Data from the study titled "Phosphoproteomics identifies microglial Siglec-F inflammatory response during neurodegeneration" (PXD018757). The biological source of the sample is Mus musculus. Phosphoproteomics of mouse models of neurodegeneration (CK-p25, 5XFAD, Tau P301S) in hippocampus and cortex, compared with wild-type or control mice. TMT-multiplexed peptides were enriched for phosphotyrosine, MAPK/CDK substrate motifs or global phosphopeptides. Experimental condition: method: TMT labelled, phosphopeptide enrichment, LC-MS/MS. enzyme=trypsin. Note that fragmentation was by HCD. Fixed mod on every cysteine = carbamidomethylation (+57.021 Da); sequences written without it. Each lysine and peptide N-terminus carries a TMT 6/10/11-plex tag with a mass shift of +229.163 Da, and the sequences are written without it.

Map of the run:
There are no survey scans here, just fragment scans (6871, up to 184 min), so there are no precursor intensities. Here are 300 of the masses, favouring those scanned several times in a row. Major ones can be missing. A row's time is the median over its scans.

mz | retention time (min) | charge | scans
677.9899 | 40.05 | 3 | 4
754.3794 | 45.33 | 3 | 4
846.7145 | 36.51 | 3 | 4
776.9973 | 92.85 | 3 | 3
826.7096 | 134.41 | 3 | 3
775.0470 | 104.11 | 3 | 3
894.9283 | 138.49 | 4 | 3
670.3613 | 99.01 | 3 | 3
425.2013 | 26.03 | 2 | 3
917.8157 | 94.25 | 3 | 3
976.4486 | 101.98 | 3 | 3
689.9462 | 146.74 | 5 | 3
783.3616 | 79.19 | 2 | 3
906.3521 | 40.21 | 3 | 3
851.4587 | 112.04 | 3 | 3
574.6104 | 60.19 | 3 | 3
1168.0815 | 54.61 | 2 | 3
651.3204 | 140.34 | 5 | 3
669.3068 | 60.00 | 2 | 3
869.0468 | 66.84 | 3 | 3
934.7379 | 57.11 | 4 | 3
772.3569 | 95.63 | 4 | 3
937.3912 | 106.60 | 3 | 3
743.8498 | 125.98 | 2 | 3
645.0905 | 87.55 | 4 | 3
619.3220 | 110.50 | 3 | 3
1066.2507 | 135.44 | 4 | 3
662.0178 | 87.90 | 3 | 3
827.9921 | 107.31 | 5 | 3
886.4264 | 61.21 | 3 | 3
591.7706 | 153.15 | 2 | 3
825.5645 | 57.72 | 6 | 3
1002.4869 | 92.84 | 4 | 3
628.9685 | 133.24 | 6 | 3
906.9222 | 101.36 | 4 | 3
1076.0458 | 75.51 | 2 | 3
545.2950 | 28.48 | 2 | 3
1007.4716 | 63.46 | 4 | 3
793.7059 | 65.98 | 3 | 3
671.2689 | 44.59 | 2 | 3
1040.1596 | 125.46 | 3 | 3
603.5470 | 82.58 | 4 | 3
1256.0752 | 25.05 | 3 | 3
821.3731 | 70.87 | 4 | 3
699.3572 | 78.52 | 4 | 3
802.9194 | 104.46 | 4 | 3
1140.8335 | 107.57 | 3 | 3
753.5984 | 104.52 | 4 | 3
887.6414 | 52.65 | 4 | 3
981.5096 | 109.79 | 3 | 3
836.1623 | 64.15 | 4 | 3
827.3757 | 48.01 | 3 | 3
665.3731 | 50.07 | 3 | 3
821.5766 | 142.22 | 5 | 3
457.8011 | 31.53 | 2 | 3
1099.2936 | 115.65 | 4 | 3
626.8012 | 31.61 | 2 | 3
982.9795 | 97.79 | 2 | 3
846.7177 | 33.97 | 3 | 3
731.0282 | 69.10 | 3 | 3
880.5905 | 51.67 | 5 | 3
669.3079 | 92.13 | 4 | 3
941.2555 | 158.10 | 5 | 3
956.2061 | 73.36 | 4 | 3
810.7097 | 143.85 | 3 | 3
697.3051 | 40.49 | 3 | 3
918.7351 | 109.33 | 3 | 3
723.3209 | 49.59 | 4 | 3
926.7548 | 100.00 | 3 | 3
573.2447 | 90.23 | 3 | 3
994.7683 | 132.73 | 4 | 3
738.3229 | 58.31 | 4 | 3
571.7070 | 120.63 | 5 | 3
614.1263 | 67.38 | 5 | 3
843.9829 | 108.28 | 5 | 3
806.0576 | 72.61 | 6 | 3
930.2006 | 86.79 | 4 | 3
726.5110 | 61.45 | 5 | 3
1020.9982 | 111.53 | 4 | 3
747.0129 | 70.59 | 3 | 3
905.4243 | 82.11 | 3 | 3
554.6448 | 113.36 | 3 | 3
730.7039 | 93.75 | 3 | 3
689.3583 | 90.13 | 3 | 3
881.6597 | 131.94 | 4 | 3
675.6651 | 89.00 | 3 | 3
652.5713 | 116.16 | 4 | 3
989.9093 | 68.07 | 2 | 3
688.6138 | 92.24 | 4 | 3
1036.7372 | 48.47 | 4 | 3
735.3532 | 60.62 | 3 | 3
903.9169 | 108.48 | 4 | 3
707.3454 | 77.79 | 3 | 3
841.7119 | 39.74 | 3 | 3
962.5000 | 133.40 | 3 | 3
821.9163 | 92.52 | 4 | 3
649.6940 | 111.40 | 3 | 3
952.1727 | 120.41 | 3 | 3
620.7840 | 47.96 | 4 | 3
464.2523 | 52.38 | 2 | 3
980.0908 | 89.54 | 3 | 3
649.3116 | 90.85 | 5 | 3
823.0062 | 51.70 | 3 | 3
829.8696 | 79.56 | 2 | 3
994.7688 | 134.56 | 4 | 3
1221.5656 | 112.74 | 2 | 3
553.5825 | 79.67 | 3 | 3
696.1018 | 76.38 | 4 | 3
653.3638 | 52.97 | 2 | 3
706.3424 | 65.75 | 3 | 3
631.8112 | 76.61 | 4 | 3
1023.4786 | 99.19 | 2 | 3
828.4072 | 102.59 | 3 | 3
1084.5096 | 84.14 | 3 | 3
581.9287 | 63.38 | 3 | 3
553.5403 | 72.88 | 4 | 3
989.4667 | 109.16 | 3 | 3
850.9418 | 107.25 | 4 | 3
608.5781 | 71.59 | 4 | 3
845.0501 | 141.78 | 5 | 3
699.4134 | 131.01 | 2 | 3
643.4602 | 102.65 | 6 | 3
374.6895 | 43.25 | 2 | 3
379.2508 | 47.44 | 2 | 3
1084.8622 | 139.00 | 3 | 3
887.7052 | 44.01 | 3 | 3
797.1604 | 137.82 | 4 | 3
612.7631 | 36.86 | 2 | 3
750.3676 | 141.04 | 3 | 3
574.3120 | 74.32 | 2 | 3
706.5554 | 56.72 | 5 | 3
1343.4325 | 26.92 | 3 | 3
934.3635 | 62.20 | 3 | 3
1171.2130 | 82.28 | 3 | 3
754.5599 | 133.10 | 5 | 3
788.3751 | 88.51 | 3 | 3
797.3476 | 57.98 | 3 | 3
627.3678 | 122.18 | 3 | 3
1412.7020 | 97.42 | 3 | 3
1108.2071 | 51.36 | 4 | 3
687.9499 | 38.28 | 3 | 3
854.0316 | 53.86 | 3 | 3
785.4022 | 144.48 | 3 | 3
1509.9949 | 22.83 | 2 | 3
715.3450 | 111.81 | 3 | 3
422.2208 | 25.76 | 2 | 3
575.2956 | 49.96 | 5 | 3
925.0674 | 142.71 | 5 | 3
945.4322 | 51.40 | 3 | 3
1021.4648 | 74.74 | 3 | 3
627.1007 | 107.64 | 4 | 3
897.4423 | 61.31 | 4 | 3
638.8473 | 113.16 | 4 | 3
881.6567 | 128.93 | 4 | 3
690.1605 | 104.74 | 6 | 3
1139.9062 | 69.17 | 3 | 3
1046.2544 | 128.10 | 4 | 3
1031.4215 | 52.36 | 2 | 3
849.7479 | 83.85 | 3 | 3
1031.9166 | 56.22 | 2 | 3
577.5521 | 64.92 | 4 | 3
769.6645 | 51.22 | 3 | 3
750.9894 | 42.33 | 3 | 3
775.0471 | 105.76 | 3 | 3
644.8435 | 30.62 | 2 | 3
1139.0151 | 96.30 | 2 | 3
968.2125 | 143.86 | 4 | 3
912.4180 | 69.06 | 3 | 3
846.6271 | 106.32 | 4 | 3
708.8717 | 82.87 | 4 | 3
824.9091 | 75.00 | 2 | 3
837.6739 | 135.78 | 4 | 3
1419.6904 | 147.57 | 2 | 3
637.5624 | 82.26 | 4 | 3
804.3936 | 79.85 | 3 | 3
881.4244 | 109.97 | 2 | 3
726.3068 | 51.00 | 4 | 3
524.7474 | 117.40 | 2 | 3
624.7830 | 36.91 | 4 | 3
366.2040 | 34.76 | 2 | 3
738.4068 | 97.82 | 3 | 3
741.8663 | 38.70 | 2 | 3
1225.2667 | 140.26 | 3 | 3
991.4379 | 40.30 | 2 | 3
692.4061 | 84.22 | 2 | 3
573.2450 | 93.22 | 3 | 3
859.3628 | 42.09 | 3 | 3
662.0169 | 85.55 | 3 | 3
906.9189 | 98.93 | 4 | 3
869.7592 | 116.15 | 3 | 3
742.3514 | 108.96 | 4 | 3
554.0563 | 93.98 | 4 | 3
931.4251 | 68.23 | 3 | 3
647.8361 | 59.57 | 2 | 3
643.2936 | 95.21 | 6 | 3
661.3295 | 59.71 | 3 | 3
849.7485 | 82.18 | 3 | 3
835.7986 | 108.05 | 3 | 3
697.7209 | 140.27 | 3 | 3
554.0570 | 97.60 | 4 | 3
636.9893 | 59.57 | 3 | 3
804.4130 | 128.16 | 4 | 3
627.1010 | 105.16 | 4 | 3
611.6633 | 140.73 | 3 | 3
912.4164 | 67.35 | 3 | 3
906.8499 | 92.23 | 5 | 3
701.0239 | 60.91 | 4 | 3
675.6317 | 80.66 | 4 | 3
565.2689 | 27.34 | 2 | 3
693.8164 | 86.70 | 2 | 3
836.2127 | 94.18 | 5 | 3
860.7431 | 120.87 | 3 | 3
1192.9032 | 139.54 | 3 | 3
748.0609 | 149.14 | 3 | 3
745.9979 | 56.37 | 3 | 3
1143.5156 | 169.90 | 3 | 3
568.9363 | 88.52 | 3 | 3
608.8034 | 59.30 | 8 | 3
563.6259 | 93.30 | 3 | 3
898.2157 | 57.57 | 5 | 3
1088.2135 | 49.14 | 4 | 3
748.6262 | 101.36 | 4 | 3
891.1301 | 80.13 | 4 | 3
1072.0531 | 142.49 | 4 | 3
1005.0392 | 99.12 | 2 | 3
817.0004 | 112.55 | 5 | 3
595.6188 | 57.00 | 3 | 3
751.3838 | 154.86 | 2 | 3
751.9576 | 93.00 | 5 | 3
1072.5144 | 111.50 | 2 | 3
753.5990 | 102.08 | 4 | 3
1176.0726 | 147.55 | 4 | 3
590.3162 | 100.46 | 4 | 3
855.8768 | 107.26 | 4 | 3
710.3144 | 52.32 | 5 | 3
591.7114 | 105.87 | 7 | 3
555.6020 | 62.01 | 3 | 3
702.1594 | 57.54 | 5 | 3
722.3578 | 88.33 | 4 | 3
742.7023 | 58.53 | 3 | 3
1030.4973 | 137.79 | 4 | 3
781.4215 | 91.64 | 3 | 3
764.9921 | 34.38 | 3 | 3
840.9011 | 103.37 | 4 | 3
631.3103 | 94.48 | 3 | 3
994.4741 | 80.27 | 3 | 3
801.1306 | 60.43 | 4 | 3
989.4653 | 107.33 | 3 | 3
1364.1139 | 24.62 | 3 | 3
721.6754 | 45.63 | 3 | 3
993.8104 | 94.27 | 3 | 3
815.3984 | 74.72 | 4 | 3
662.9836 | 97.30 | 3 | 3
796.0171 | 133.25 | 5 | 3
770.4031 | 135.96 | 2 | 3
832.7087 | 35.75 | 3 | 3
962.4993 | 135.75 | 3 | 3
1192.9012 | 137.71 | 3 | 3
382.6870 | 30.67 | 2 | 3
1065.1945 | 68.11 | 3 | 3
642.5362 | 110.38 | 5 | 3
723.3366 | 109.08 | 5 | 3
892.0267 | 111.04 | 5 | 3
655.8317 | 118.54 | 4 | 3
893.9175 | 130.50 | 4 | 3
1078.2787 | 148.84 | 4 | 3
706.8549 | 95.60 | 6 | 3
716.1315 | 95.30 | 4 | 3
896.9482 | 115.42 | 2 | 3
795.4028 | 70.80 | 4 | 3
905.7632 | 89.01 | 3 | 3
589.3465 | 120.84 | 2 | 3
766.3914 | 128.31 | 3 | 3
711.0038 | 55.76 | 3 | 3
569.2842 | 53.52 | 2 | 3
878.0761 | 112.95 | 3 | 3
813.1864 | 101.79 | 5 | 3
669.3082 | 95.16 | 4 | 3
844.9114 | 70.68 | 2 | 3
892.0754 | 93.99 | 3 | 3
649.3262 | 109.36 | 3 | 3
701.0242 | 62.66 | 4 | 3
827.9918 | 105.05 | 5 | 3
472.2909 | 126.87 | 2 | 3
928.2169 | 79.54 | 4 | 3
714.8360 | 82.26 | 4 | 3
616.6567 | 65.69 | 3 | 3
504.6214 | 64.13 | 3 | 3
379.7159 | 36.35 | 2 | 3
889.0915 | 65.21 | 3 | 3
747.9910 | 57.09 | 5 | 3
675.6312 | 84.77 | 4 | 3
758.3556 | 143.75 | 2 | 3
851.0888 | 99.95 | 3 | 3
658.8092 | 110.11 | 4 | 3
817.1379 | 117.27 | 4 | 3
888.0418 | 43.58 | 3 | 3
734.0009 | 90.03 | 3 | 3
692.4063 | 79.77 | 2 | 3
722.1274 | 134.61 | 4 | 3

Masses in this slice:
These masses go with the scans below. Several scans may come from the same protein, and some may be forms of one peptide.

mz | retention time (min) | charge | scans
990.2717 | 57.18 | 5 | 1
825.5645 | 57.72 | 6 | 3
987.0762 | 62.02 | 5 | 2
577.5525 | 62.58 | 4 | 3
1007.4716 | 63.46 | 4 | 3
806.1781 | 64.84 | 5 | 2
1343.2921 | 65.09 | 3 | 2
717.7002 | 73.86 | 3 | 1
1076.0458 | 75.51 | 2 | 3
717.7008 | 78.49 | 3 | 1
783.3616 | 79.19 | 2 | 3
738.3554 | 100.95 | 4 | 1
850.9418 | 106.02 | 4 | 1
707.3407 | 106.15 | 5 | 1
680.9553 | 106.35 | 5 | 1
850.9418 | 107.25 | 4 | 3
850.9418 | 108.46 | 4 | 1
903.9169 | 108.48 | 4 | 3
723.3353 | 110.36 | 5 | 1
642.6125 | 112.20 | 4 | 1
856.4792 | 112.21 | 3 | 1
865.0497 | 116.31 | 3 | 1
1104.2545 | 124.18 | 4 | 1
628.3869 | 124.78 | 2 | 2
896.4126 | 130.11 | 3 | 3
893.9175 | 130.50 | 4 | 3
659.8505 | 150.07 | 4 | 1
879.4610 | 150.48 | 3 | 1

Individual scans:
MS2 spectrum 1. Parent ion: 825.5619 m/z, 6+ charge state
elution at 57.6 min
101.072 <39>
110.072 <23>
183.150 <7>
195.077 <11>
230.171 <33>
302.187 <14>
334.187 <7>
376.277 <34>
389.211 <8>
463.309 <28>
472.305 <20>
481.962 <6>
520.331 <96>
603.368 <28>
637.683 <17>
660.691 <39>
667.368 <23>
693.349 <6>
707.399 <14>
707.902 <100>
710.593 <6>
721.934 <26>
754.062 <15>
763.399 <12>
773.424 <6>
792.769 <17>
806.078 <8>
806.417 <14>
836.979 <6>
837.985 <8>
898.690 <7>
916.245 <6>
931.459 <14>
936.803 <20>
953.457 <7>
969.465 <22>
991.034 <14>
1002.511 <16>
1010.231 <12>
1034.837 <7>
Hits:
- NIEKPTGTDPAGRDS[+79.9663]PIQSCQDLT[+79.9663]PVSHSQSETQM[+15.9949]GSK selected as M+1: 15%
- NIEKPTGTDPAGRDS[+79.9663]PIQSCQDLTPVSHSQS[+79.9663]ETQM[+15.9949]GSK selected as M+1: 10%
- NIEKPTGTDPAGRDS[+79.9663]PIQSCQDLTPVSHS[+79.9663]QSETQM[+15.9949]GSK selected as M+1: 5%
- NIEKPTGTDPAGRDS[+79.9663]PIQSCQDLTPVS[+79.9663]HSQSETQM[+15.9949]GSK selected as M+1: 5%
Ion assignments (first sequence):
376.277	y1
463.309	y2
520.331	y3
667.368	y4
334.187	y4 2+
472.305	b4 2+
707.902	b9 2+
637.683	b14 3+
693.349	b15 3+
763.399	b17 3+
806.078	b18 3+
969.465	b22 3+
603.368	y4-CH4SO
302.187	y4-CH4SO 2+
389.211	y5-H2O 2+
101.072	immonium Q
110.072	immonium H
230.171	tag ion
806.417	b18 3+ isotope

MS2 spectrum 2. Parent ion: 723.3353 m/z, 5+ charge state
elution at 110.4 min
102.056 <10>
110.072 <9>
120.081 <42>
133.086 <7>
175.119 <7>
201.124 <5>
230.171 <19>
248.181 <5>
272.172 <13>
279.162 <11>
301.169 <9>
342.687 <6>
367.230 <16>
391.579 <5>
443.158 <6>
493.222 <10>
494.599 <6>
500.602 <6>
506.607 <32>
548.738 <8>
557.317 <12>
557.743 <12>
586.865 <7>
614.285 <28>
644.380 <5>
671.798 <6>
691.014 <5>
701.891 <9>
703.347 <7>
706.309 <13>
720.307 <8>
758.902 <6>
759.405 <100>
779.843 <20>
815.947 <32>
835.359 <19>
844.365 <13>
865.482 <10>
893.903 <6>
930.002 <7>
Hits:
- HFSTLKDDDLVEFS[+79.9663]DLES[+79.9663]EDDERPR: 99%
Ion assignments:
175.119	y1
272.172	y2
557.317	y4
279.162	y4 2+
367.230	b1
301.169	b3 2+
586.865	b6 2+
391.579	b6 3+
644.380	b7 2+
701.891	b8 2+
759.405	b9 2+
506.607	b9 3+
815.947	b10 2+
865.482	b11 2+
930.002	b12 2+
493.222	y8-H3PO4 2+
557.743	y9-H3PO4 2+
614.285	y10-H3PO4 2+
671.798	y11-H3PO4 2+
342.687	b4-H2O 2+
703.347	int. KDDD
102.056	immonium E
110.072	immonium H
120.081	immonium F
230.171	tag ion

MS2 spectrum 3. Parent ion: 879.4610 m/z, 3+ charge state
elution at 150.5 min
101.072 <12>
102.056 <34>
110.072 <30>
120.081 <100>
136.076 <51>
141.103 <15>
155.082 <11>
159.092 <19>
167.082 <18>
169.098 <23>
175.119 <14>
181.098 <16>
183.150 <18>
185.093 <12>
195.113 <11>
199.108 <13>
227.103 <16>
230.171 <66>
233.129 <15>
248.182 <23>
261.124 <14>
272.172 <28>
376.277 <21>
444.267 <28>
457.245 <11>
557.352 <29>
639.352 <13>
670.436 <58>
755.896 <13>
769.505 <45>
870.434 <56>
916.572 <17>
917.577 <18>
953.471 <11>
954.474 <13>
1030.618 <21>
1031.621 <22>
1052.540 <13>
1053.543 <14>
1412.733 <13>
Hits:
- VDLLVFNPPYVVT[+79.9663]PPEEVGSR: 98%
Ion assignments:
175.119	y1
870.434	y8
444.267	b2
557.352	b3
670.436	b4
769.505	b5
916.572	b6
1030.618	b7
953.471	y9-H3PO4
1052.540	y10-H3PO4
195.113	int. PP
199.108	int. PE-CO
227.103	int. PE
233.129	int. PY-CO
261.124	int. PY
457.245	int. PPYV
102.056	immonium E
120.081	immonium F
136.076	immonium Y
230.171	tag ion
917.577	b6 isotope
1031.621	b7 isotope
1053.543	y10-H3PO4 isotope

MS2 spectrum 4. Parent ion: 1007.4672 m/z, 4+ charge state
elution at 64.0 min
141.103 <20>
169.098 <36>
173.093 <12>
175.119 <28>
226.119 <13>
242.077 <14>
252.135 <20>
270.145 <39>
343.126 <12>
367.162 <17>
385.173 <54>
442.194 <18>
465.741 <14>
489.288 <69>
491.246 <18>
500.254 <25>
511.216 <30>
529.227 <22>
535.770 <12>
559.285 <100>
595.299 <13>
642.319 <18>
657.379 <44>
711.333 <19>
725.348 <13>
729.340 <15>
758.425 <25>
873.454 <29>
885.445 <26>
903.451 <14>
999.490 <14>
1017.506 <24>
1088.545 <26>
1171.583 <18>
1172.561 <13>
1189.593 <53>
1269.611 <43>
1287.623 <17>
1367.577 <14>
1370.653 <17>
Hits:
- SATPATDGSATPATDGSVTPATDGSITPATDGSVT[+79.9663]PATDR: 85%
Ion assignments:
175.119	y1
559.285	y5
1367.577	y13
489.288	b3
657.379	b5
758.425	b6
873.454	b7
1017.506	b9
1088.545	b10
1189.593	b11
642.319	y6-H3PO4
885.445	y9-H3PO4
1172.561	y12-H3PO4
1269.611	y13-H3PO4
1370.653	y14-H3PO4
999.490	b9-H2O
1171.583	b11-H2O
141.103	int. PA-CO
169.098	int. PA
173.093	int. AT
252.135	int. ATP-H2O
270.145	int. ATP
385.173	int. PATD
442.194	int. PATDG
529.227	int. PATDGS

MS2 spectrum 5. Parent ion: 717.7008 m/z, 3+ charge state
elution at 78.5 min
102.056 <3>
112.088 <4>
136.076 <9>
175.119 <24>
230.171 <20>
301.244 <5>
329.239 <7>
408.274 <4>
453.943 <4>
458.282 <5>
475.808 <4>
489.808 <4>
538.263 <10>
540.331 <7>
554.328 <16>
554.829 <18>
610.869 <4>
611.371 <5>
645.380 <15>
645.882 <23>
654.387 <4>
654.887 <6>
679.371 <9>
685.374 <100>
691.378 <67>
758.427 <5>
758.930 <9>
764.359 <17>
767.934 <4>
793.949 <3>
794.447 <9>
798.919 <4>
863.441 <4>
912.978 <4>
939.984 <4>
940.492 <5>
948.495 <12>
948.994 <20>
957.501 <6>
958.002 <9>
Hits:
- VEKYEIS[+79.9663]PEAYER: 99%
Ion assignments:
175.119	y1
538.263	y4
764.359	y6
329.239	b1
458.282	b2
408.274	b3 2+
489.808	b4 2+
554.328	b5 2+
610.869	b6 2+
645.380	b7-H3PO4 2+
758.427	b9-H3PO4 2+
793.949	b10-H3PO4 2+
301.244	a1
102.056	immonium E
112.088	immonium R-NH3
136.076	immonium Y
230.171	tag ion
554.829	b5 2+ isotope
611.371	b6 2+ isotope
645.882	b7-H3PO4 2+ isotope
758.930	b9-H3PO4 2+ isotope

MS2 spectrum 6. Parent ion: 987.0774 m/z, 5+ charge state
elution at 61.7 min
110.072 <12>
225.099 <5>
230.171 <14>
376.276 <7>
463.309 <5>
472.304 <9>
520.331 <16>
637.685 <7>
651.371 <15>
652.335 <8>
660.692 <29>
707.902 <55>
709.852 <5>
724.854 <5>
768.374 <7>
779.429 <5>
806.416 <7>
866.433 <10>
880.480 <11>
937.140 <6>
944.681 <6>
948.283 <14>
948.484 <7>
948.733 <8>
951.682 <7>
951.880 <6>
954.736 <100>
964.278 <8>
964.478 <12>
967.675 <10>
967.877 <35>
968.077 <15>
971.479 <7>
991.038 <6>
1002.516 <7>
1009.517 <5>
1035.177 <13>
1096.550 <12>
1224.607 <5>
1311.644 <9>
Hits:
- NIEKPTGTDPAGRDS[+79.9663]PIQSCQDLT[+79.9663]PVSHSQSETQMGSK: 55%
- NIEKPTGTDPAGRDS[+79.9663]PIQS[+79.9663]CQDLTPVSHSQSETQMGSK: 15%
- NIEKPTGTDPAGRDSPIQS[+79.9663]CQDLT[+79.9663]PVSHSQSETQMGSK: 15%
Ion assignments (first sequence):
376.276	y1
463.309	y2
520.331	y3
651.371	y4
779.429	y5
880.480	y6
1009.517	y7
1096.550	y8
1224.607	y9
1311.644	y10
724.854	y11 2+
768.374	y12 2+
866.433	y14 2+
472.304	b4 2+
707.902	b9 2+
637.685	b14 3+
110.072	immonium H
230.171	tag ion

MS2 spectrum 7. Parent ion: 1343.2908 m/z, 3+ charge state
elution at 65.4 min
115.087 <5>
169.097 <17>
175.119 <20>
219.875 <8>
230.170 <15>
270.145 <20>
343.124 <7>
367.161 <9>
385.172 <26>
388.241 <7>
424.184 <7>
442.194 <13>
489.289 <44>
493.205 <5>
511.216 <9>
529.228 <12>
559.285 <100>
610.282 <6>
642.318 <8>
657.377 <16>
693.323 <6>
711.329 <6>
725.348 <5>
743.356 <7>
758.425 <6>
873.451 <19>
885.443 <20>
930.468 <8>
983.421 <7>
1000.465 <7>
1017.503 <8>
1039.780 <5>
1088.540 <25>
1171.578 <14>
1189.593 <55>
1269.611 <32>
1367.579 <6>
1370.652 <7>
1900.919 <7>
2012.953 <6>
Hits:
- SATPATDGSATPATDGSVTPATDGSITPATDGSVT[+79.9663]PATDR selected as M+1: 85%
Ion assignments:
175.119	y1
559.285	y5
983.421	y9
1367.579	y13
388.241	b2
489.289	b3
657.377	b5
758.425	b6
873.451	b7
930.468	b8
1017.503	b9
1088.540	b10
1189.593	b11
642.318	y6-H3PO4
885.443	y9-H3PO4
1000.465	y10-H3PO4
1269.611	y13-H3PO4
1370.652	y14-H3PO4
1171.578	b11-H2O
169.097	int. PA
270.145	int. ATP
385.172	int. PATD
442.194	int. PATDG
529.228	int. PATDGS
230.170	tag ion

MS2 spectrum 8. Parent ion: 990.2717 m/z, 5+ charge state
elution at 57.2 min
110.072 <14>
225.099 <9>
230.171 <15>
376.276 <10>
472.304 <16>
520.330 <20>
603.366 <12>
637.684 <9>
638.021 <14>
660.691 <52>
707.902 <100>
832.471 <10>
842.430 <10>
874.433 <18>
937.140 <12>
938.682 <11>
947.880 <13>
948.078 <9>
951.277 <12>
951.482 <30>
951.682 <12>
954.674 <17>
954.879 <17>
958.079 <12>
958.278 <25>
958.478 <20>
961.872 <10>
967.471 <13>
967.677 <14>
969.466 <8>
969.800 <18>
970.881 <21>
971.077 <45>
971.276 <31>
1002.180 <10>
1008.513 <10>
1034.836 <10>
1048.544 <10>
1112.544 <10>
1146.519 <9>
Hits:
- NIEKPTGTDPAGRDS[+79.9663]PIQSCQDLT[+79.9663]PVSHSQSETQM[+15.9949]GSK: 30%
- NIEKPTGTDPAGRDS[+79.9663]PIQS[+79.9663]CQDLTPVSHSQSETQM[+15.9949]GSK: 10%
- NIEKPTGTDPAGRDSPIQS[+79.9663]CQDLT[+79.9663]PVSHSQSETQM[+15.9949]GSK: 5%
Ion assignments (first sequence):
376.276	y1
520.330	y3
1112.544	y8
874.433	y14 2+
472.304	b4 2+
707.902	b9 2+
637.684	b14 3+
969.466	b22 3+
603.366	y4-CH4SO
832.471	y6-CH4SO
1048.544	y8-CH4SO
842.430	y14-CH4SO 2+
110.072	immonium H
230.171	tag ion
638.021	b14 3+ isotope
969.800	b22 3+ isotope

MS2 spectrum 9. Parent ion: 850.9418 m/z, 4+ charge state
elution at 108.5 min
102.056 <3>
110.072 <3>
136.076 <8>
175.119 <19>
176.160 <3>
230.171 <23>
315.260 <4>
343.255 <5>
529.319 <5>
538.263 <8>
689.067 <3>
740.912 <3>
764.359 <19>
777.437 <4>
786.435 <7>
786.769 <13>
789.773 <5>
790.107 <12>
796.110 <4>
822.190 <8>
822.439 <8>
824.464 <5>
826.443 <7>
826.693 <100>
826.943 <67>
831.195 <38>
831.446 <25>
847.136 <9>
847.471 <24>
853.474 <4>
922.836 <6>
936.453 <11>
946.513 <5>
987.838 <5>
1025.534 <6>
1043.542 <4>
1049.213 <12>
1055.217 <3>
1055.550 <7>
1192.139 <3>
Compared with scan 5, this peptide measures about 1249.66 Da heavier. Shared peaks include scan 5's y1, y4 and y6.
Hits:
- LGEYEDVSKVEKYEIS[+79.9663]PEAYER: 70%
- LGEYEDVSKVEKY[+79.9663]EISPEAYER: 15%
Ion assignments (first sequence):
175.119	y1
538.263	y4
764.359	y6
343.255	b1
529.319	b3
936.453	b6
689.067	b12 3+
786.435	b14 3+
315.260	a1
826.443	p-H3PO4 4+
102.056	immonium E
136.076	immonium Y
230.171	tag ion
786.769	b14 3+ isotope

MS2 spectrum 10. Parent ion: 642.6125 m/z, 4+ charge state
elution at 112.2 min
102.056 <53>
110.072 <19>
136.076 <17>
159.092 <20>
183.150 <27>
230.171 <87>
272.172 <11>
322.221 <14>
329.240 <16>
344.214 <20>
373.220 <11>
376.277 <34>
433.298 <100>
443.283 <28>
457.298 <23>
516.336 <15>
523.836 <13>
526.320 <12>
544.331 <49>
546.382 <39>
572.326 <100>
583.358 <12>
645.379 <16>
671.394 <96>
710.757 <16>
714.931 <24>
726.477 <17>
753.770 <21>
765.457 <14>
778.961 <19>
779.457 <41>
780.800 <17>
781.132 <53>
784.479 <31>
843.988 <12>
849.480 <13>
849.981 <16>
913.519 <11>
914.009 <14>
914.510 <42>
Hits:
- NVEVIESAKEWT[+79.9663]PLGK: 99%
Ion assignments:
376.277	y1
433.298	y2
546.382	y3
322.221	y4 2+
344.214	b1
443.283	b2
572.326	b3
671.394	b4
784.479	b5
913.519	b6
714.931	b9 2+
779.457	b10 2+
726.477	y5-H3PO4
778.961	y10-H3PO4 2+
914.009	b12-H3PO4 2+
544.331	a3
516.336	int. SAK
645.379	int. ESAK
102.056	immonium E
159.092	immonium W
230.171	tag ion

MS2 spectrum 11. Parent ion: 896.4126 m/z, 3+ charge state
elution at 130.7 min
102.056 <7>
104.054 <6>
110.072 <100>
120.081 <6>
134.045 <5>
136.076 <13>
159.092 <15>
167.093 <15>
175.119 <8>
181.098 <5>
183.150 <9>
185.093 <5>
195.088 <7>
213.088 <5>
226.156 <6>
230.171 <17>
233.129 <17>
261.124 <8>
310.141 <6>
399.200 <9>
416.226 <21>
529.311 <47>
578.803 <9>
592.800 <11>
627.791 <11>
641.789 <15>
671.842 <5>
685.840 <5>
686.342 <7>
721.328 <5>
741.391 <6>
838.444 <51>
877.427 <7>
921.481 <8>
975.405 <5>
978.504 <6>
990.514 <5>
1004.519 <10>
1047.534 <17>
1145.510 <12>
Hits:
- S[+79.9663]FGSGTELGHWVTT[+79.9663]PPDIPGSR: 75%
- SFGS[+79.9663]GTELGHWVTT[+79.9663]PPDIPGSR: 10%
- SFGSGT[+79.9663]ELGHWVTT[+79.9663]PPDIPGSR: 5%
Ion assignments (first sequence):
175.119	y1
416.226	y4
529.311	y5
741.391	y7
838.444	y8
975.405	b7
1145.510	b9
641.789	b10 2+
399.200	y4-NH3
921.481	y9-H3PO4
877.427	b7-H3PO4
990.514	b8-H3PO4
1047.534	b9-H3PO4
592.800	b10-H3PO4 2+
685.840	b11-H3PO4 2+
167.093	int. GH-CO
185.093	int. PD-CO
195.088	int. GH
213.088	int. PD
310.141	int. PPD
102.056	immonium E
110.072	immonium H
120.081	immonium F
159.092	immonium W
230.171	tag ion
686.342	b11-H3PO4 2+ isotope

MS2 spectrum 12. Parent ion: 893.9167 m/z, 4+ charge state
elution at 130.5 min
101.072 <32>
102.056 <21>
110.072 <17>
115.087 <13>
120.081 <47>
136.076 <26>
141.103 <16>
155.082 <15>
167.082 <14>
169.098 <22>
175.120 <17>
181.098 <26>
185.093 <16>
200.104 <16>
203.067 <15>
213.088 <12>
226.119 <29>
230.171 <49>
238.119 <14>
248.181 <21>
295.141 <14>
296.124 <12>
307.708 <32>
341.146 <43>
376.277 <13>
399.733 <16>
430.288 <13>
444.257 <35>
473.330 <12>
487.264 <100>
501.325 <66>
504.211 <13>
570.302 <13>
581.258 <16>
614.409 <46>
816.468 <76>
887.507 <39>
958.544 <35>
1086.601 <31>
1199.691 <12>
Hits:
- TVAISDAAQLPQDYCTT[+79.9663]PGGTLFSTT[+79.9663]PGGTR: 35%
- TVAISDAAQLPQDYCTTPGGTLFS[+79.9663]TT[+79.9663]PGGTR: 20%
- TVAISDAAQLPQDYCTTPGGT[+79.9663]LFSTT[+79.9663]PGGTR: 10%
- TVAISDAAQLPQDYCT[+79.9663]TPGGTLFSTT[+79.9663]PGGTR: 10%
Ion assignments (first sequence):
175.120	y1
487.264	y5
430.288	b2
501.325	b3
614.409	b4
816.468	b6
887.507	b7
958.544	b8
1086.601	b9
1199.691	b10
570.302	y6-H3PO4
473.330	a3
155.082	int. PG
200.104	int. AQ
203.067	int. SD
226.119	int. PQ
341.146	int. PQD
504.211	int. PQDY
101.072	immonium Q
120.081	immonium F
136.076	immonium Y
230.171	tag ion

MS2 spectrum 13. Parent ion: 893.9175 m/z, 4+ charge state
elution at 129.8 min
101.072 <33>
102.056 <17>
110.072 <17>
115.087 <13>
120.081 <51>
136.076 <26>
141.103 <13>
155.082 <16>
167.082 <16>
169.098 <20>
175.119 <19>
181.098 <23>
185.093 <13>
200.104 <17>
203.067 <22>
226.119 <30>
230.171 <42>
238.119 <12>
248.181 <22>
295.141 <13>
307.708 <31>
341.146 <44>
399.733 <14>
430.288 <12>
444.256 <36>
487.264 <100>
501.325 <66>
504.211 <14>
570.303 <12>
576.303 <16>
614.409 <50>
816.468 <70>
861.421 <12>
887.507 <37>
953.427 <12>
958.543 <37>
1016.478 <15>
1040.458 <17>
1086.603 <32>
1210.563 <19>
Hits:
- TVAISDAAQLPQDYCTT[+79.9663]PGGTLFSTT[+79.9663]PGGTR: 35%
- TVAISDAAQLPQDYCTTPGGTLFS[+79.9663]TT[+79.9663]PGGTR: 20%
- TVAISDAAQLPQDYCTTPGGT[+79.9663]LFSTT[+79.9663]PGGTR: 10%
- TVAISDAAQLPQDYCT[+79.9663]TPGGTLFSTT[+79.9663]PGGTR: 5%
Ion assignments (first sequence):
175.119	y1
487.264	y5
430.288	b2
501.325	b3
614.409	b4
816.468	b6
887.507	b7
958.543	b8
1086.603	b9
570.303	y6-H3PO4
155.082	int. PG
200.104	int. AQ
203.067	int. SD
226.119	int. PQ
341.146	int. PQD
504.211	int. PQDY
101.072	immonium Q
120.081	immonium F
136.076	immonium Y
230.171	tag ion

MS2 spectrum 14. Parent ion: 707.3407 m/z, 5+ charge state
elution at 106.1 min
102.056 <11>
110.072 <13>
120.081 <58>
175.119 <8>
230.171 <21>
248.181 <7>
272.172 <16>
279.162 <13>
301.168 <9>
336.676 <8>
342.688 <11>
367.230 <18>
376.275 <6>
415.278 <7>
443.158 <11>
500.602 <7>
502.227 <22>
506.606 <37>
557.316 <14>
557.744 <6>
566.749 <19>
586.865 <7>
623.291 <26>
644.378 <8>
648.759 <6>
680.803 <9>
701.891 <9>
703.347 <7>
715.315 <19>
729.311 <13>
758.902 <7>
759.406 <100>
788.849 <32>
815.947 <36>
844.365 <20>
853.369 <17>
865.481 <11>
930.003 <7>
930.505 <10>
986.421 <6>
Against scan 2, the neutral mass is about 79.97 Da lighter. Recurring here: scan 2's b9 3+, b10 2+, b11 2+, b12 2+, y1, y2, y4 and y4 2+.
Hits:
- HFSTLKDDDLVEFS[+79.9663]DLESEDDERPR: 99%
Ion assignments:
175.119	y1
272.172	y2
557.316	y4
279.162	y4 2+
336.676	y5 2+
502.227	y8 2+
566.749	y9 2+
623.291	y10 2+
680.803	y11 2+
367.230	b1
301.168	b3 2+
586.865	b6 2+
644.378	b7 2+
701.891	b8 2+
759.406	b9 2+
506.606	b9 3+
815.947	b10 2+
865.481	b11 2+
930.003	b12 2+
986.421	y8-NH3
557.744	y9-H2O 2+
715.315	y12-H3PO4 2+
788.849	y13-H3PO4 2+
853.369	y14-H3PO4 2+
342.688	b4-H2O 2+
703.347	int. KDDD
102.056	immonium E
110.072	immonium H
120.081	immonium F
230.171	tag ion
930.505	b12 2+ isotope

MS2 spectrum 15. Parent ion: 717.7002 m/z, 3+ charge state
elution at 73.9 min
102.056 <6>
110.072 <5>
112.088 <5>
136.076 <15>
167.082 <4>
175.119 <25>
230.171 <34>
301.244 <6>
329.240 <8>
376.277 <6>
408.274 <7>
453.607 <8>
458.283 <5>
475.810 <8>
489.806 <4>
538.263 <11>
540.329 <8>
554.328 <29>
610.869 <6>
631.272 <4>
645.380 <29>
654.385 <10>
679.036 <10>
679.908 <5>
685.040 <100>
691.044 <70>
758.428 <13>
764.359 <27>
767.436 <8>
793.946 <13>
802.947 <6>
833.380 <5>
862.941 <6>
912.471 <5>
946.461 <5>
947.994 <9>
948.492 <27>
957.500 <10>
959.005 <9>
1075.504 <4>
The same precursor as scan 5, but 5 min earlier. The peaks in common include scan 5's b2, b3 2+, b4 2+, b5 2+, b6 2+, y1, y4 and y6.
Hits:
- VEKYEIS[+79.9663]PEAYER: 99%
Ion assignments:
175.119	y1
538.263	y4
764.359	y6
329.240	b1
458.283	b2
408.274	b3 2+
489.806	b4 2+
554.328	b5 2+
610.869	b6 2+
833.380	y7-H3PO4
946.461	y8-H3PO4
1075.504	y9-H3PO4
862.941	y12-H3PO4 2+
645.380	b7-H3PO4 2+
758.428	b9-H3PO4 2+
793.946	b10-H3PO4 2+
301.244	a1
685.040	p-H3PO4 3+
102.056	immonium E
112.088	immonium R-NH3
136.076	immonium Y
230.171	tag ion

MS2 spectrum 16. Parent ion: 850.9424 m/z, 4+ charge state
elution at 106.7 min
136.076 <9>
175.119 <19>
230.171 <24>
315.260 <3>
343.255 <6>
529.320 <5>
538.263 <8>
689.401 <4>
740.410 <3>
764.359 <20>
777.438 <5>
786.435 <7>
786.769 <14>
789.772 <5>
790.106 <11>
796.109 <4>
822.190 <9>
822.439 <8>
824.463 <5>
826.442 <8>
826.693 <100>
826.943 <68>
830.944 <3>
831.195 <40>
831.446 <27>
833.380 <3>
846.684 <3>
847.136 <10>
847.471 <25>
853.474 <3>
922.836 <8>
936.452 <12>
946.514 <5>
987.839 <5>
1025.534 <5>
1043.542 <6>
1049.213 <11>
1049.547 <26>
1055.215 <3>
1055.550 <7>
Against scan 5, this peptide measures about 1249.66 Da heavier. The peaks in common include scan 5's y1, y4 and y6.
Hits:
- LGEYEDVSKVEKYEIS[+79.9663]PEAYER: 80%
- LGEYEDVSKVEKY[+79.9663]EISPEAYER: 10%
Ion assignments (first sequence):
175.119	y1
538.263	y4
764.359	y6
343.255	b1
529.320	b3
936.452	b6
740.410	b9 2+
786.435	b14 3+
833.380	y7-H3PO4
315.260	a1
826.442	p-H3PO4 4+
846.684	p-NH3 4+
136.076	immonium Y
230.171	tag ion
786.769	b14 3+ isotope

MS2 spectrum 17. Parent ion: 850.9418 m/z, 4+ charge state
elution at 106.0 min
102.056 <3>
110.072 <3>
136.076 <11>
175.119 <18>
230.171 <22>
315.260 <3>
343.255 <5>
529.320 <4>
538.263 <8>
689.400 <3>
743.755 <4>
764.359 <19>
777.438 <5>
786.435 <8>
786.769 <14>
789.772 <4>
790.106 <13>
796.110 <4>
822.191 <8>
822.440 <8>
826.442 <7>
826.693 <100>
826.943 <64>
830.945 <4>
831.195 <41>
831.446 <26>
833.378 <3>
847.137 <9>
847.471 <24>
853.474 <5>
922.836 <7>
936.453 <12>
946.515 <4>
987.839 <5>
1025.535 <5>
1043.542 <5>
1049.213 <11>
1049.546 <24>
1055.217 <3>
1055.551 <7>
Relative to scan 5, the neutral mass is about 1249.66 Da heavier. The peaks in common include scan 5's y1, y4 and y6.
Hits:
- LGEYEDVSKVEKYEIS[+79.9663]PEAYER: 80%
- LGEYEDVSKVEKY[+79.9663]EISPEAYER: 5%
Ion assignments (first sequence):
175.119	y1
538.263	y4
764.359	y6
343.255	b1
529.320	b3
936.453	b6
786.435	b14 3+
833.378	y7-H3PO4
315.260	a1
826.442	p-H3PO4 4+
102.056	immonium E
136.076	immonium Y
230.171	tag ion
786.769	b14 3+ isotope

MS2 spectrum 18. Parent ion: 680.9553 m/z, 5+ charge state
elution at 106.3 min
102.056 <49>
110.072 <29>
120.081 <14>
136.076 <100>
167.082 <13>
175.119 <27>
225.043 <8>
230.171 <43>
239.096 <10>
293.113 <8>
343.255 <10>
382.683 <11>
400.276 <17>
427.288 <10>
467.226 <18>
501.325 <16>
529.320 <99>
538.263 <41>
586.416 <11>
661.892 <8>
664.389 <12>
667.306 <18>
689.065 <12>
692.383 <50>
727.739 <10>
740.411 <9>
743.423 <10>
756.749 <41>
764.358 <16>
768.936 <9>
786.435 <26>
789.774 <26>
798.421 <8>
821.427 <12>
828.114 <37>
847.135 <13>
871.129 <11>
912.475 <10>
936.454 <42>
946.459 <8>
Against scan 5, the neutral mass is about 1249.66 Da heavier. Recurring here: scan 5's y1, y4 and y6.
Hits:
- LGEYEDVSKVEKYEIS[+79.9663]PEAYER: 99%
Ion assignments:
175.119	y1
467.226	y3
538.263	y4
667.306	y5
764.358	y6
382.683	y6 2+
343.255	b1
400.276	b2
529.320	b3
692.383	b4
821.427	b5
936.454	b6
740.411	b9 2+
689.065	b12 3+
743.423	b13 3+
786.435	b14 3+
946.459	y8-H3PO4
798.421	y11-H3PO4 2+
912.475	y13-H3PO4 2+
501.325	a3
664.389	a4
293.113	int. EY
102.056	immonium E
136.076	immonium Y
230.171	tag ion

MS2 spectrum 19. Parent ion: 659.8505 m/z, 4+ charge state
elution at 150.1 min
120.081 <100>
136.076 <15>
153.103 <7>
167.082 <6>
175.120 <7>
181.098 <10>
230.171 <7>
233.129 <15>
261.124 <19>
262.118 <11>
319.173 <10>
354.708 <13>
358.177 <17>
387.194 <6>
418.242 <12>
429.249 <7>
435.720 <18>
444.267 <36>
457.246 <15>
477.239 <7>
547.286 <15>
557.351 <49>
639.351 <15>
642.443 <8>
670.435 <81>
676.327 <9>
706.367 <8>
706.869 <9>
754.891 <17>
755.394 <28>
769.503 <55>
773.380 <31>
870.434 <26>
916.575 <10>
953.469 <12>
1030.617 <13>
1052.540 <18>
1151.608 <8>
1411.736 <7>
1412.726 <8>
Same neutral mass as scan 3, in a different charge state and at about the same time. Shared peaks include scan 3's b2, b3, b4, b5, b6, b7, y1 and y8.
Hits:
- VDLLVFNPPYVVT[+79.9663]PPEEVGSR: 99%
Ion assignments:
175.120	y1
319.173	y3
418.242	y4
547.286	y5
676.327	y6
773.380	y7
387.194	y7 2+
870.434	y8
435.720	y8 2+
444.267	b2
557.351	b3
670.435	b4
769.503	b5
916.575	b6
1030.617	b7
953.469	y9-H3PO4
477.239	y9-H3PO4 2+
1052.540	y10-H3PO4
1151.608	y11-H3PO4
1411.736	y13-H3PO4
706.367	y13-H3PO4 2+
754.891	y14-H3PO4 2+
642.443	a4
233.129	int. PY-CO
261.124	int. PY
262.118	int. FN
358.177	int. PPY
457.246	int. PPYV
120.081	immonium F
136.076	immonium Y
230.171	tag ion
706.869	y13-H3PO4 2+ isotope
755.394	y14-H3PO4 2+ isotope

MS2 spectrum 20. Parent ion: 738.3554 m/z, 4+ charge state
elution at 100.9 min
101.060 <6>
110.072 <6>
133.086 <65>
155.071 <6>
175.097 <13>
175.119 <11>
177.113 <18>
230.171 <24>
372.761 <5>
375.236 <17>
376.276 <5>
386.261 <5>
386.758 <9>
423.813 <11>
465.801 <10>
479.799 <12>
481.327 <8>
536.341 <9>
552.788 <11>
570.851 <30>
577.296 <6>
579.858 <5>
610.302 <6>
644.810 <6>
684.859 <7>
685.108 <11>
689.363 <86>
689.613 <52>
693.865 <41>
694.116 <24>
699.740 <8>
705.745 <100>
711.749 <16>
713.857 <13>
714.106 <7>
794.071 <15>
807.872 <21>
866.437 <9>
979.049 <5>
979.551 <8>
Hits:
- KNAWLS[+79.9663]PNDS[+79.9663]DRELESDLSR: 99%
Ion assignments:
175.119	y1
375.236	y3
577.296	y5
552.788	y9 2+
610.302	y10 2+
386.758	b3 2+
479.799	b4 2+
536.341	b5 2+
644.810	y11-H3PO4 2+
807.872	y14-H3PO4 2+
570.851	b6-H3PO4 2+
713.857	p-H3PO4 4+
230.171	tag ion
714.106	p-H3PO4 4+ isotope

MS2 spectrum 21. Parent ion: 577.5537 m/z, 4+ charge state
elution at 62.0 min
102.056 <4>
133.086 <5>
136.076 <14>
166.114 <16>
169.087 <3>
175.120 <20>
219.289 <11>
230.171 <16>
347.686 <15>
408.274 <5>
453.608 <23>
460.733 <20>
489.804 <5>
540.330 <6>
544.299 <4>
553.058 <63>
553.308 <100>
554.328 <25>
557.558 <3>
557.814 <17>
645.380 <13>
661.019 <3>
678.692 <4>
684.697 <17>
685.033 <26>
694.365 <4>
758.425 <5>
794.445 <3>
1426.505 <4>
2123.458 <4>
Compared with scan 5, this peptide measures about 156.11 Da heavier. The peaks in common include that scan's b3 2+, b4 2+, b5 2+ and y1. Moved by the same mass: scan 5's y4 to 694.365 (y5 here).
Hits:
- VEKYEIS[+79.9663]PEAYERR: 99%
Ion assignments:
175.120	y1
166.114	y2 2+
694.365	y5
347.686	y5 2+
460.733	y7 2+
408.274	b3 2+
489.804	b4 2+
554.328	b5 2+
645.380	b7-H3PO4 2+
758.425	b9-H3PO4 2+
553.058	p-H3PO4 4+
102.056	immonium E
136.076	immonium Y
230.171	tag ion
553.308	p-H3PO4 4+ isotope

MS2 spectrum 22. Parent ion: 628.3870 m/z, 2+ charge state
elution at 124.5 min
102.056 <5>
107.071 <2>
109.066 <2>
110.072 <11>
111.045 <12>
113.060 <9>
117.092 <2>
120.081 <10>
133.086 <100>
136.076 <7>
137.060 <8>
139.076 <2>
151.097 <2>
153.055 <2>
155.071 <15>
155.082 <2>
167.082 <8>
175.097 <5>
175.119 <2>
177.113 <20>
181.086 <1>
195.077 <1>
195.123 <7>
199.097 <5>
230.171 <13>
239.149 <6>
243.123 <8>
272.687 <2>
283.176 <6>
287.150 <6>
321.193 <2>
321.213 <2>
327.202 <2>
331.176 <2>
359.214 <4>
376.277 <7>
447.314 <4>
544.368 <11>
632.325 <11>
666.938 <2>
Hits: no peptide assigned

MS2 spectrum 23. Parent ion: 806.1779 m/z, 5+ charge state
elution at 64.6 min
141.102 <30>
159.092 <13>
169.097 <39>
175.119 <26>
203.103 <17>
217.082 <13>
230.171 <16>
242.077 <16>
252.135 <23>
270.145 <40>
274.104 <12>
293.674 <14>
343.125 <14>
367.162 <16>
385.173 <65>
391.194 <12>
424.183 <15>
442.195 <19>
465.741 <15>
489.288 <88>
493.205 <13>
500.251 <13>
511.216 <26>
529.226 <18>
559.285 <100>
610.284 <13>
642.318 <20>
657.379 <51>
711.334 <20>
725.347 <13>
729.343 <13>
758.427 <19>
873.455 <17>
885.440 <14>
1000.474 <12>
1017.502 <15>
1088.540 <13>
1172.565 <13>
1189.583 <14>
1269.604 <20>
Same neutral mass as scan 4, in a different charge state. Recurring here: scan 4's b5, b6, b7, b9, b10, b11, y1 and y5.
Hits:
- SATPATDGSATPATDGSVTPATDGSITPATDGSVT[+79.9663]PATDR: 85%
Ion assignments:
175.119	y1
391.194	y3
559.285	y5
489.288	b3
657.379	b5
758.427	b6
873.455	b7
1017.502	b9
1088.540	b10
1189.583	b11
642.318	y6-H3PO4
885.440	y9-H3PO4
1000.474	y10-H3PO4
1172.565	y12-H3PO4
1269.604	y13-H3PO4
141.102	int. PA-CO
169.097	int. PA
217.082	int. TD
252.135	int. ATP-H2O
270.145	int. ATP
274.104	int. TDG
385.173	int. PATD
442.195	int. PATDG
529.226	int. PATDGS
230.171	tag ion

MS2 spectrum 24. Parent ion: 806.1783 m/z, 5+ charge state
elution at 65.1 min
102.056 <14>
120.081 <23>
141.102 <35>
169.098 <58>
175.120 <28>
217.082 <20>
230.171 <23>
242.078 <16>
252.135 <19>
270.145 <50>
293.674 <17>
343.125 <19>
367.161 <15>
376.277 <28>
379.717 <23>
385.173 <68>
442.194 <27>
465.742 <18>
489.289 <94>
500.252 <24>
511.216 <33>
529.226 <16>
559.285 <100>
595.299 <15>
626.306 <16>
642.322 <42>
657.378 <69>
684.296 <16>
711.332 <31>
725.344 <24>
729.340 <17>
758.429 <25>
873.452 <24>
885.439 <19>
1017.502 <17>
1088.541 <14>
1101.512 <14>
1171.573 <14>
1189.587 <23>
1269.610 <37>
The same precursor as scan 23. The peaks in common include scan 23's b5, b6, b7, b9, b10, b11, y1 and y5.
Hits:
- SATPATDGSATPATDGSVTPATDGSITPATDGSVT[+79.9663]PATDR: 90%
Ion assignments:
175.120	y1
559.285	y5
684.296	y13 2+
489.289	b3
657.378	b5
758.429	b6
873.452	b7
1017.502	b9
1088.541	b10
1189.587	b11
642.322	y6-H3PO4
885.439	y9-H3PO4
1101.512	y11-H3PO4
1269.610	y13-H3PO4
1171.573	b11-H2O
141.102	int. PA-CO
169.098	int. PA
217.082	int. TD
252.135	int. ATP-H2O
270.145	int. ATP
385.173	int. PATD
442.194	int. PATDG
529.226	int. PATDGS
230.171	tag ion

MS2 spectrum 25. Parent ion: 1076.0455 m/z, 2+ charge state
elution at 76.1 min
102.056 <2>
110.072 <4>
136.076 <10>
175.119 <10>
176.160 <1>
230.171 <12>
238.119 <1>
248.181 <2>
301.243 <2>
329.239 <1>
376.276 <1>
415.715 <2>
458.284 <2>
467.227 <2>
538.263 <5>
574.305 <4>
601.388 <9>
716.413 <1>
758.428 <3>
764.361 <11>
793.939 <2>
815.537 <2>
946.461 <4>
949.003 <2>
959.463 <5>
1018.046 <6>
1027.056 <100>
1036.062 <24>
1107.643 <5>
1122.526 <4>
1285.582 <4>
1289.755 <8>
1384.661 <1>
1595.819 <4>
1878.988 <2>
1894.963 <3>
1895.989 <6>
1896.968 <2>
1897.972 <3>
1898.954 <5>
Same neutral mass as scan 15, at another charge, but 2 min later. Recurring here: scan 15's b1, b2, y1, y4 and y6.
Hits:
- VEKYEIS[+79.9663]PEAYER: 99%
Ion assignments:
175.119	y1
467.227	y3
538.263	y4
764.361	y6
329.239	b1
458.284	b2
815.537	b3
1107.643	b5
946.461	y8-H3PO4
1289.755	b7-H3PO4
1595.819	b9-H2O
758.428	b9-H3PO4 2+
793.939	b10-H3PO4 2+
1878.988	b12-H3PO4
301.243	a1
1027.056	p-H3PO4 2+
102.056	immonium E
136.076	immonium Y
230.171	tag ion

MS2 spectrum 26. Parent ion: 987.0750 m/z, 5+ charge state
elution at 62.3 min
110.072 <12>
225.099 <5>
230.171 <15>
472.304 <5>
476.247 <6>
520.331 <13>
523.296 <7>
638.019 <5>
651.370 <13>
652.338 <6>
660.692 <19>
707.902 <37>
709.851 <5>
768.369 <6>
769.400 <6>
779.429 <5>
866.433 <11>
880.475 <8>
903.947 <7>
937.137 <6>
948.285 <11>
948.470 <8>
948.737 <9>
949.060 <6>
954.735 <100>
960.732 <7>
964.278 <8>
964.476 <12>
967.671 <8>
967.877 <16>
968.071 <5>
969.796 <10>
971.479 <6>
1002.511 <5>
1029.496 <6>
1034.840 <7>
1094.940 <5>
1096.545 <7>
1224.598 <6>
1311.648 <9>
Hits:
- NIEKPTGTDPAGRDS[+79.9663]PIQSCQDLT[+79.9663]PVSHSQSETQMGSK: 55%
- NIEKPTGTDPAGRDS[+79.9663]PIQS[+79.9663]CQDLTPVSHSQSETQMGSK: 15%
- NIEKPTGTDPAGRDSPIQS[+79.9663]CQDLT[+79.9663]PVSHSQSETQMGSK: 15%
Ion assignments (first sequence):
520.331	y3
651.370	y4
779.429	y5
880.475	y6
1096.545	y8
1224.598	y9
1311.648	y10
768.369	y12 2+
866.433	y14 2+
472.304	b4 2+
707.902	b9 2+
110.072	immonium H
230.171	tag ion

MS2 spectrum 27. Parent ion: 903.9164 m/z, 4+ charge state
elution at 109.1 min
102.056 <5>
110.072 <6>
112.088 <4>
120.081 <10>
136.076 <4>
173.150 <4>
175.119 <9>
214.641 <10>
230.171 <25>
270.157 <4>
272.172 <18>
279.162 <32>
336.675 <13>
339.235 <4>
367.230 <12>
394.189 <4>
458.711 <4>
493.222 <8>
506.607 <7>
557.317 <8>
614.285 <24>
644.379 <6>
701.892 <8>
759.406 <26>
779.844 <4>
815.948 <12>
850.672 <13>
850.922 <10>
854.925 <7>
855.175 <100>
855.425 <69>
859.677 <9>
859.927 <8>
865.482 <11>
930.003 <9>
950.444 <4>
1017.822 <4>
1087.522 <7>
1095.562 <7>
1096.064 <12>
Same neutral mass as scan 2, in a different charge state. Recurring here: scan 2's b9 3+, b10 2+, b11 2+, b12 2+, y1, y2, y4 and y4 2+.
Hits:
- HFSTLKDDDLVEFS[+79.9663]DLES[+79.9663]EDDERPR: 99%
Ion assignments:
175.119	y1
272.172	y2
214.641	y3 2+
557.317	y4
279.162	y4 2+
336.675	y5 2+
394.189	y6 2+
458.711	y7 2+
367.230	b1
644.379	b7 2+
701.892	b8 2+
759.406	b9 2+
506.607	b9 3+
815.948	b10 2+
865.482	b11 2+
930.003	b12 2+
270.157	y4-H2O 2+
493.222	y8-H3PO4 2+
614.285	y10-H3PO4 2+
1095.562	b15-H3PO4 2+
339.235	a1
102.056	immonium E
110.072	immonium H
112.088	immonium R-NH3
120.081	immonium F
230.171	tag ion
1096.064	b15-H3PO4 2+ isotope

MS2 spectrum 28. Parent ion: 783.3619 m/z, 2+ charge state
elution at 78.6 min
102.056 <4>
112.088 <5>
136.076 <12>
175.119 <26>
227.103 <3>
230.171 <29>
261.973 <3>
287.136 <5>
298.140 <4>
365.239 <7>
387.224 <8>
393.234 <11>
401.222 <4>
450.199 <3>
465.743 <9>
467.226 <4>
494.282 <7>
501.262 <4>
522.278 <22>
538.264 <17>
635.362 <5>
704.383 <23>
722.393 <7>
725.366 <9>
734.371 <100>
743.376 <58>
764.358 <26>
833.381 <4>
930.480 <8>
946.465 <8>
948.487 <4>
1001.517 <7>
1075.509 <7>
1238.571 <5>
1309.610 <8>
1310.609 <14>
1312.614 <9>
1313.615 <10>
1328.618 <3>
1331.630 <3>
Relative to scan 25, the neutral mass is about 585.37 Da lighter. Shared peaks include that scan's y1, y3, y4 and y6. Moved by the same mass: that scan's b5 to 522.278 (b2 here).
Hits:
- YEIS[+79.9663]PEAYER: 99%
Ion assignments:
175.119	y1
467.226	y3
538.264	y4
764.358	y6
393.234	b1
522.278	b2
635.362	b3
287.136	y2-NH3
450.199	y3-NH3
833.381	y7-H3PO4
946.465	y8-H3PO4
1075.509	y9-H3PO4
704.383	b4-H3PO4
930.480	b6-H3PO4
1001.517	b7-H3PO4
365.239	a1
494.282	a2
734.371	p-H3PO4 2+
227.103	int. PE
298.140	int. PEA
102.056	immonium E
112.088	immonium R-NH3
136.076	immonium Y
230.171	tag ion

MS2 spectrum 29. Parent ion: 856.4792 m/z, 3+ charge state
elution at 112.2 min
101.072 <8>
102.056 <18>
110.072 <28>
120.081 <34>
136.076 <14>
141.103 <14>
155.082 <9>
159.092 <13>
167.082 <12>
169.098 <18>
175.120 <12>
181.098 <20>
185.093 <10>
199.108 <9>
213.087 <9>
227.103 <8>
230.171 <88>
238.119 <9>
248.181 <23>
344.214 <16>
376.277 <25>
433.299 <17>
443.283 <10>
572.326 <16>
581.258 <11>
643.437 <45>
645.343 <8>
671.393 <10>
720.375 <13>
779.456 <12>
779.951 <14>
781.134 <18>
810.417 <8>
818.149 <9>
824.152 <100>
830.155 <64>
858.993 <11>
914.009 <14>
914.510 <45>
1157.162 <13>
Same neutral mass as scan 10, in a different charge state and at about the same time. Recurring here: that scan's b1, b2, b3, b4, b10 2+, y1 and y2.
Hits:
- NVEVIESAKEWT[+79.9663]PLGK: 95%
Ion assignments:
376.277	y1
433.299	y2
643.437	y4
344.214	b1
443.283	b2
572.326	b3
671.393	b4
779.456	b10 2+
914.009	b12-H3PO4 2+
102.056	immonium E
159.092	immonium W
230.171	tag ion
779.951	b10 2+ isotope

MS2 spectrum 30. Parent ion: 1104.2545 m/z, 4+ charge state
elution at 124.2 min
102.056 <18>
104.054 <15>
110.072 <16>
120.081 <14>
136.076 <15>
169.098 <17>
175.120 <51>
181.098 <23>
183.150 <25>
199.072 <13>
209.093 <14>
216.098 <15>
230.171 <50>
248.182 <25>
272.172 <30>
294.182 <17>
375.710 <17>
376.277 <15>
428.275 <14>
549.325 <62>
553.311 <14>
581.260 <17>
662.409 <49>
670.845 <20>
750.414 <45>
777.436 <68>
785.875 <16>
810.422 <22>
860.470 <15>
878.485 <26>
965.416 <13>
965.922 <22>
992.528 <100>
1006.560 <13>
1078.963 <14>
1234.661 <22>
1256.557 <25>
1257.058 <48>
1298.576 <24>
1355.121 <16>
Hits:
- YGVLDTNIENMELT[+79.9663]PLEQDDEDDDNTLFDANHPRR: 90%
Ion assignments:
175.120	y1
428.275	y3
750.414	y6
375.710	y6 2+
670.845	y11 2+
785.875	y13 2+
965.416	y16 2+
1256.557	y21 2+
549.325	b3
662.409	b4
777.436	b5
878.485	b6
992.528	b7
1234.661	b9
860.470	b6-H2O
216.098	int. TN
102.056	immonium E
104.054	immonium M
110.072	immonium H
120.081	immonium F
136.076	immonium Y
230.171	tag ion
965.922	y16 2+ isotope
1257.058	y21 2+ isotope

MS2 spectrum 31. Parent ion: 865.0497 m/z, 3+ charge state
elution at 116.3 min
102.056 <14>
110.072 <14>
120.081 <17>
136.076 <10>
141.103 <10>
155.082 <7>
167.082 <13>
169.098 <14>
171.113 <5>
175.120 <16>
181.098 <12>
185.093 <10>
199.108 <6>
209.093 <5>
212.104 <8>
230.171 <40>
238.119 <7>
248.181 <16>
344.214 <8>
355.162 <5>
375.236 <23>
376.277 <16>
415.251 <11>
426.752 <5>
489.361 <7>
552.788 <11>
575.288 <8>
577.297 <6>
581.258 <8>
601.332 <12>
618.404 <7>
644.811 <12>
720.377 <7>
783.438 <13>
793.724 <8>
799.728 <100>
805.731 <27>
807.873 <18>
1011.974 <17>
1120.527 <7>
Compared with scan 20, this peptide measures about 357.27 Da lighter. Recurring here: scan 20's y1, y3, y5 and y9 2+.
Hits:
- NAWLS[+79.9663]PNDS[+79.9663]DRELESDLSR: 98%
Ion assignments:
175.120	y1
375.236	y3
577.297	y5
552.788	y9 2+
344.214	b1
415.251	b2
601.332	b3
644.811	y11-H3PO4 2+
807.873	y14-H3PO4 2+
783.438	b5-H3PO4
102.056	immonium E
230.171	tag ion

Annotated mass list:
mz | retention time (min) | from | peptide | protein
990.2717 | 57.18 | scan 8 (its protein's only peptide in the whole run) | NIEKPTGTDPAGRDS[+79.9663]PIQSCQDLT[+79.9663]PVSHSQSETQM[+15.9949]GSK (only a guess) | Dcc, if the peptide is right (rests on one peptide)
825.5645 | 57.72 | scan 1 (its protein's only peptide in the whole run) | NIEKPTGTDPAGRDS[+79.9663]PIQSCQDLT[+79.9663]PVSHSQSETQM[+15.9949]GSK selected as M+1 (only a guess) | Dcc, if the peptide is right (rests on one peptide)
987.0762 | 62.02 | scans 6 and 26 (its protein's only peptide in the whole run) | NIEKPTGTDPAGRDS[+79.9663]PIQSCQDLT[+79.9663]PVSHSQSETQMGSK (site uncertain) | Dcc (rests on one peptide)
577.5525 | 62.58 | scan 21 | VEKYEIS[+79.9663]PEAYERR | Tbcb
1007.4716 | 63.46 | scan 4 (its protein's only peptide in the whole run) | SATPATDGSATPATDGSVTPATDGSITPATDGSVT[+79.9663]PATDR | Camkv (rests on one peptide)
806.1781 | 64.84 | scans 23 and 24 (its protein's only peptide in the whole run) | SATPATDGSATPATDGSVTPATDGSITPATDGSVT[+79.9663]PATDR | Camkv (rests on one peptide)
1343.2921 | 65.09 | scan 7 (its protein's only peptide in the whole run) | SATPATDGSATPATDGSVTPATDGSITPATDGSVT[+79.9663]PATDR selected as M+1 | Camkv (rests on one peptide)
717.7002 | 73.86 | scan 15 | VEKYEIS[+79.9663]PEAYER | Tbcb
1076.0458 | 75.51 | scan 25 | VEKYEIS[+79.9663]PEAYER | Tbcb
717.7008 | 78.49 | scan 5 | VEKYEIS[+79.9663]PEAYER | Tbcb
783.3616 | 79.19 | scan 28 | YEIS[+79.9663]PEAYER | Tbcb
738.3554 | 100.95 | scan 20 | KNAWLS[+79.9663]PNDS[+79.9663]DRELESDLSR | Unc13c
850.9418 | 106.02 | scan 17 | LGEYEDVSKVEKYEIS[+79.9663]PEAYER (site uncertain) | Tbcb
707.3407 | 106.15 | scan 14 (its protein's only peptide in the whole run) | HFSTLKDDDLVEFS[+79.9663]DLESEDDERPR | Chd8 (rests on one peptide)
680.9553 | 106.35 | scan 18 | LGEYEDVSKVEKYEIS[+79.9663]PEAYER | Tbcb
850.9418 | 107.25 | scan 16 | LGEYEDVSKVEKYEIS[+79.9663]PEAYER (site uncertain) | Tbcb
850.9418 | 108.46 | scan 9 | LGEYEDVSKVEKYEIS[+79.9663]PEAYER (site uncertain) | Tbcb
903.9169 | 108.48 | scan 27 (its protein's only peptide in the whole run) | HFSTLKDDDLVEFS[+79.9663]DLES[+79.9663]EDDERPR | Chd8 (rests on one peptide)
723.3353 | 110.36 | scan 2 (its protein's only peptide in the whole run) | HFSTLKDDDLVEFS[+79.9663]DLES[+79.9663]EDDERPR | Chd8 (rests on one peptide)
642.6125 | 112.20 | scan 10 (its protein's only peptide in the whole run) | NVEVIESAKEWT[+79.9663]PLGK | Ap3b1 (rests on one peptide)
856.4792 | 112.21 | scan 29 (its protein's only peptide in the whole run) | NVEVIESAKEWT[+79.9663]PLGK | Ap3b1 (rests on one peptide)
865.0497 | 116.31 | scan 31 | NAWLS[+79.9663]PNDS[+79.9663]DRELESDLSR | Unc13c
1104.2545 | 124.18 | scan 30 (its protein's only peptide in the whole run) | YGVLDTNIENMELT[+79.9663]PLEQDDEDDDNTLFDANHPRR | Fam174a (rests on one peptide)
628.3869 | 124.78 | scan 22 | unknown | -
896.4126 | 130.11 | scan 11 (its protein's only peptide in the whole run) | S[+79.9663]FGSGTELGHWVTT[+79.9663]PPDIPGSR (site uncertain) | Slc25a46 (rests on one peptide)
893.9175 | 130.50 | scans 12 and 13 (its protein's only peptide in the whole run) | TVAISDAAQLPQDYCTT[+79.9663]PGGTLFSTT[+79.9663]PGGTR (only a guess) | Eif4ebp2, if the peptide is right (rests on one peptide)
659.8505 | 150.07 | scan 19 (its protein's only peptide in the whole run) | VDLLVFNPPYVVT[+79.9663]PPEEVGSR | Hemk2 (rests on one peptide)
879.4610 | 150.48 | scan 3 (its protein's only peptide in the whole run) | VDLLVFNPPYVVT[+79.9663]PPEEVGSR | Hemk2 (rests on one peptide)

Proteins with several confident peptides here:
- Scans 5, 9, 15, 16, 17, 18, 21, 25 and 28: 4 peptides of Tubulin-folding cofactor B (Tbcb, Q9D1E6). These scans cover residues 95-117 of its 244 residues.
- Scans 20 and 31: 2 peptides of Protein unc-13 homolog C (Unc13c, Q8K0T7). These scans cover residues 441-460 of its 2210 residues.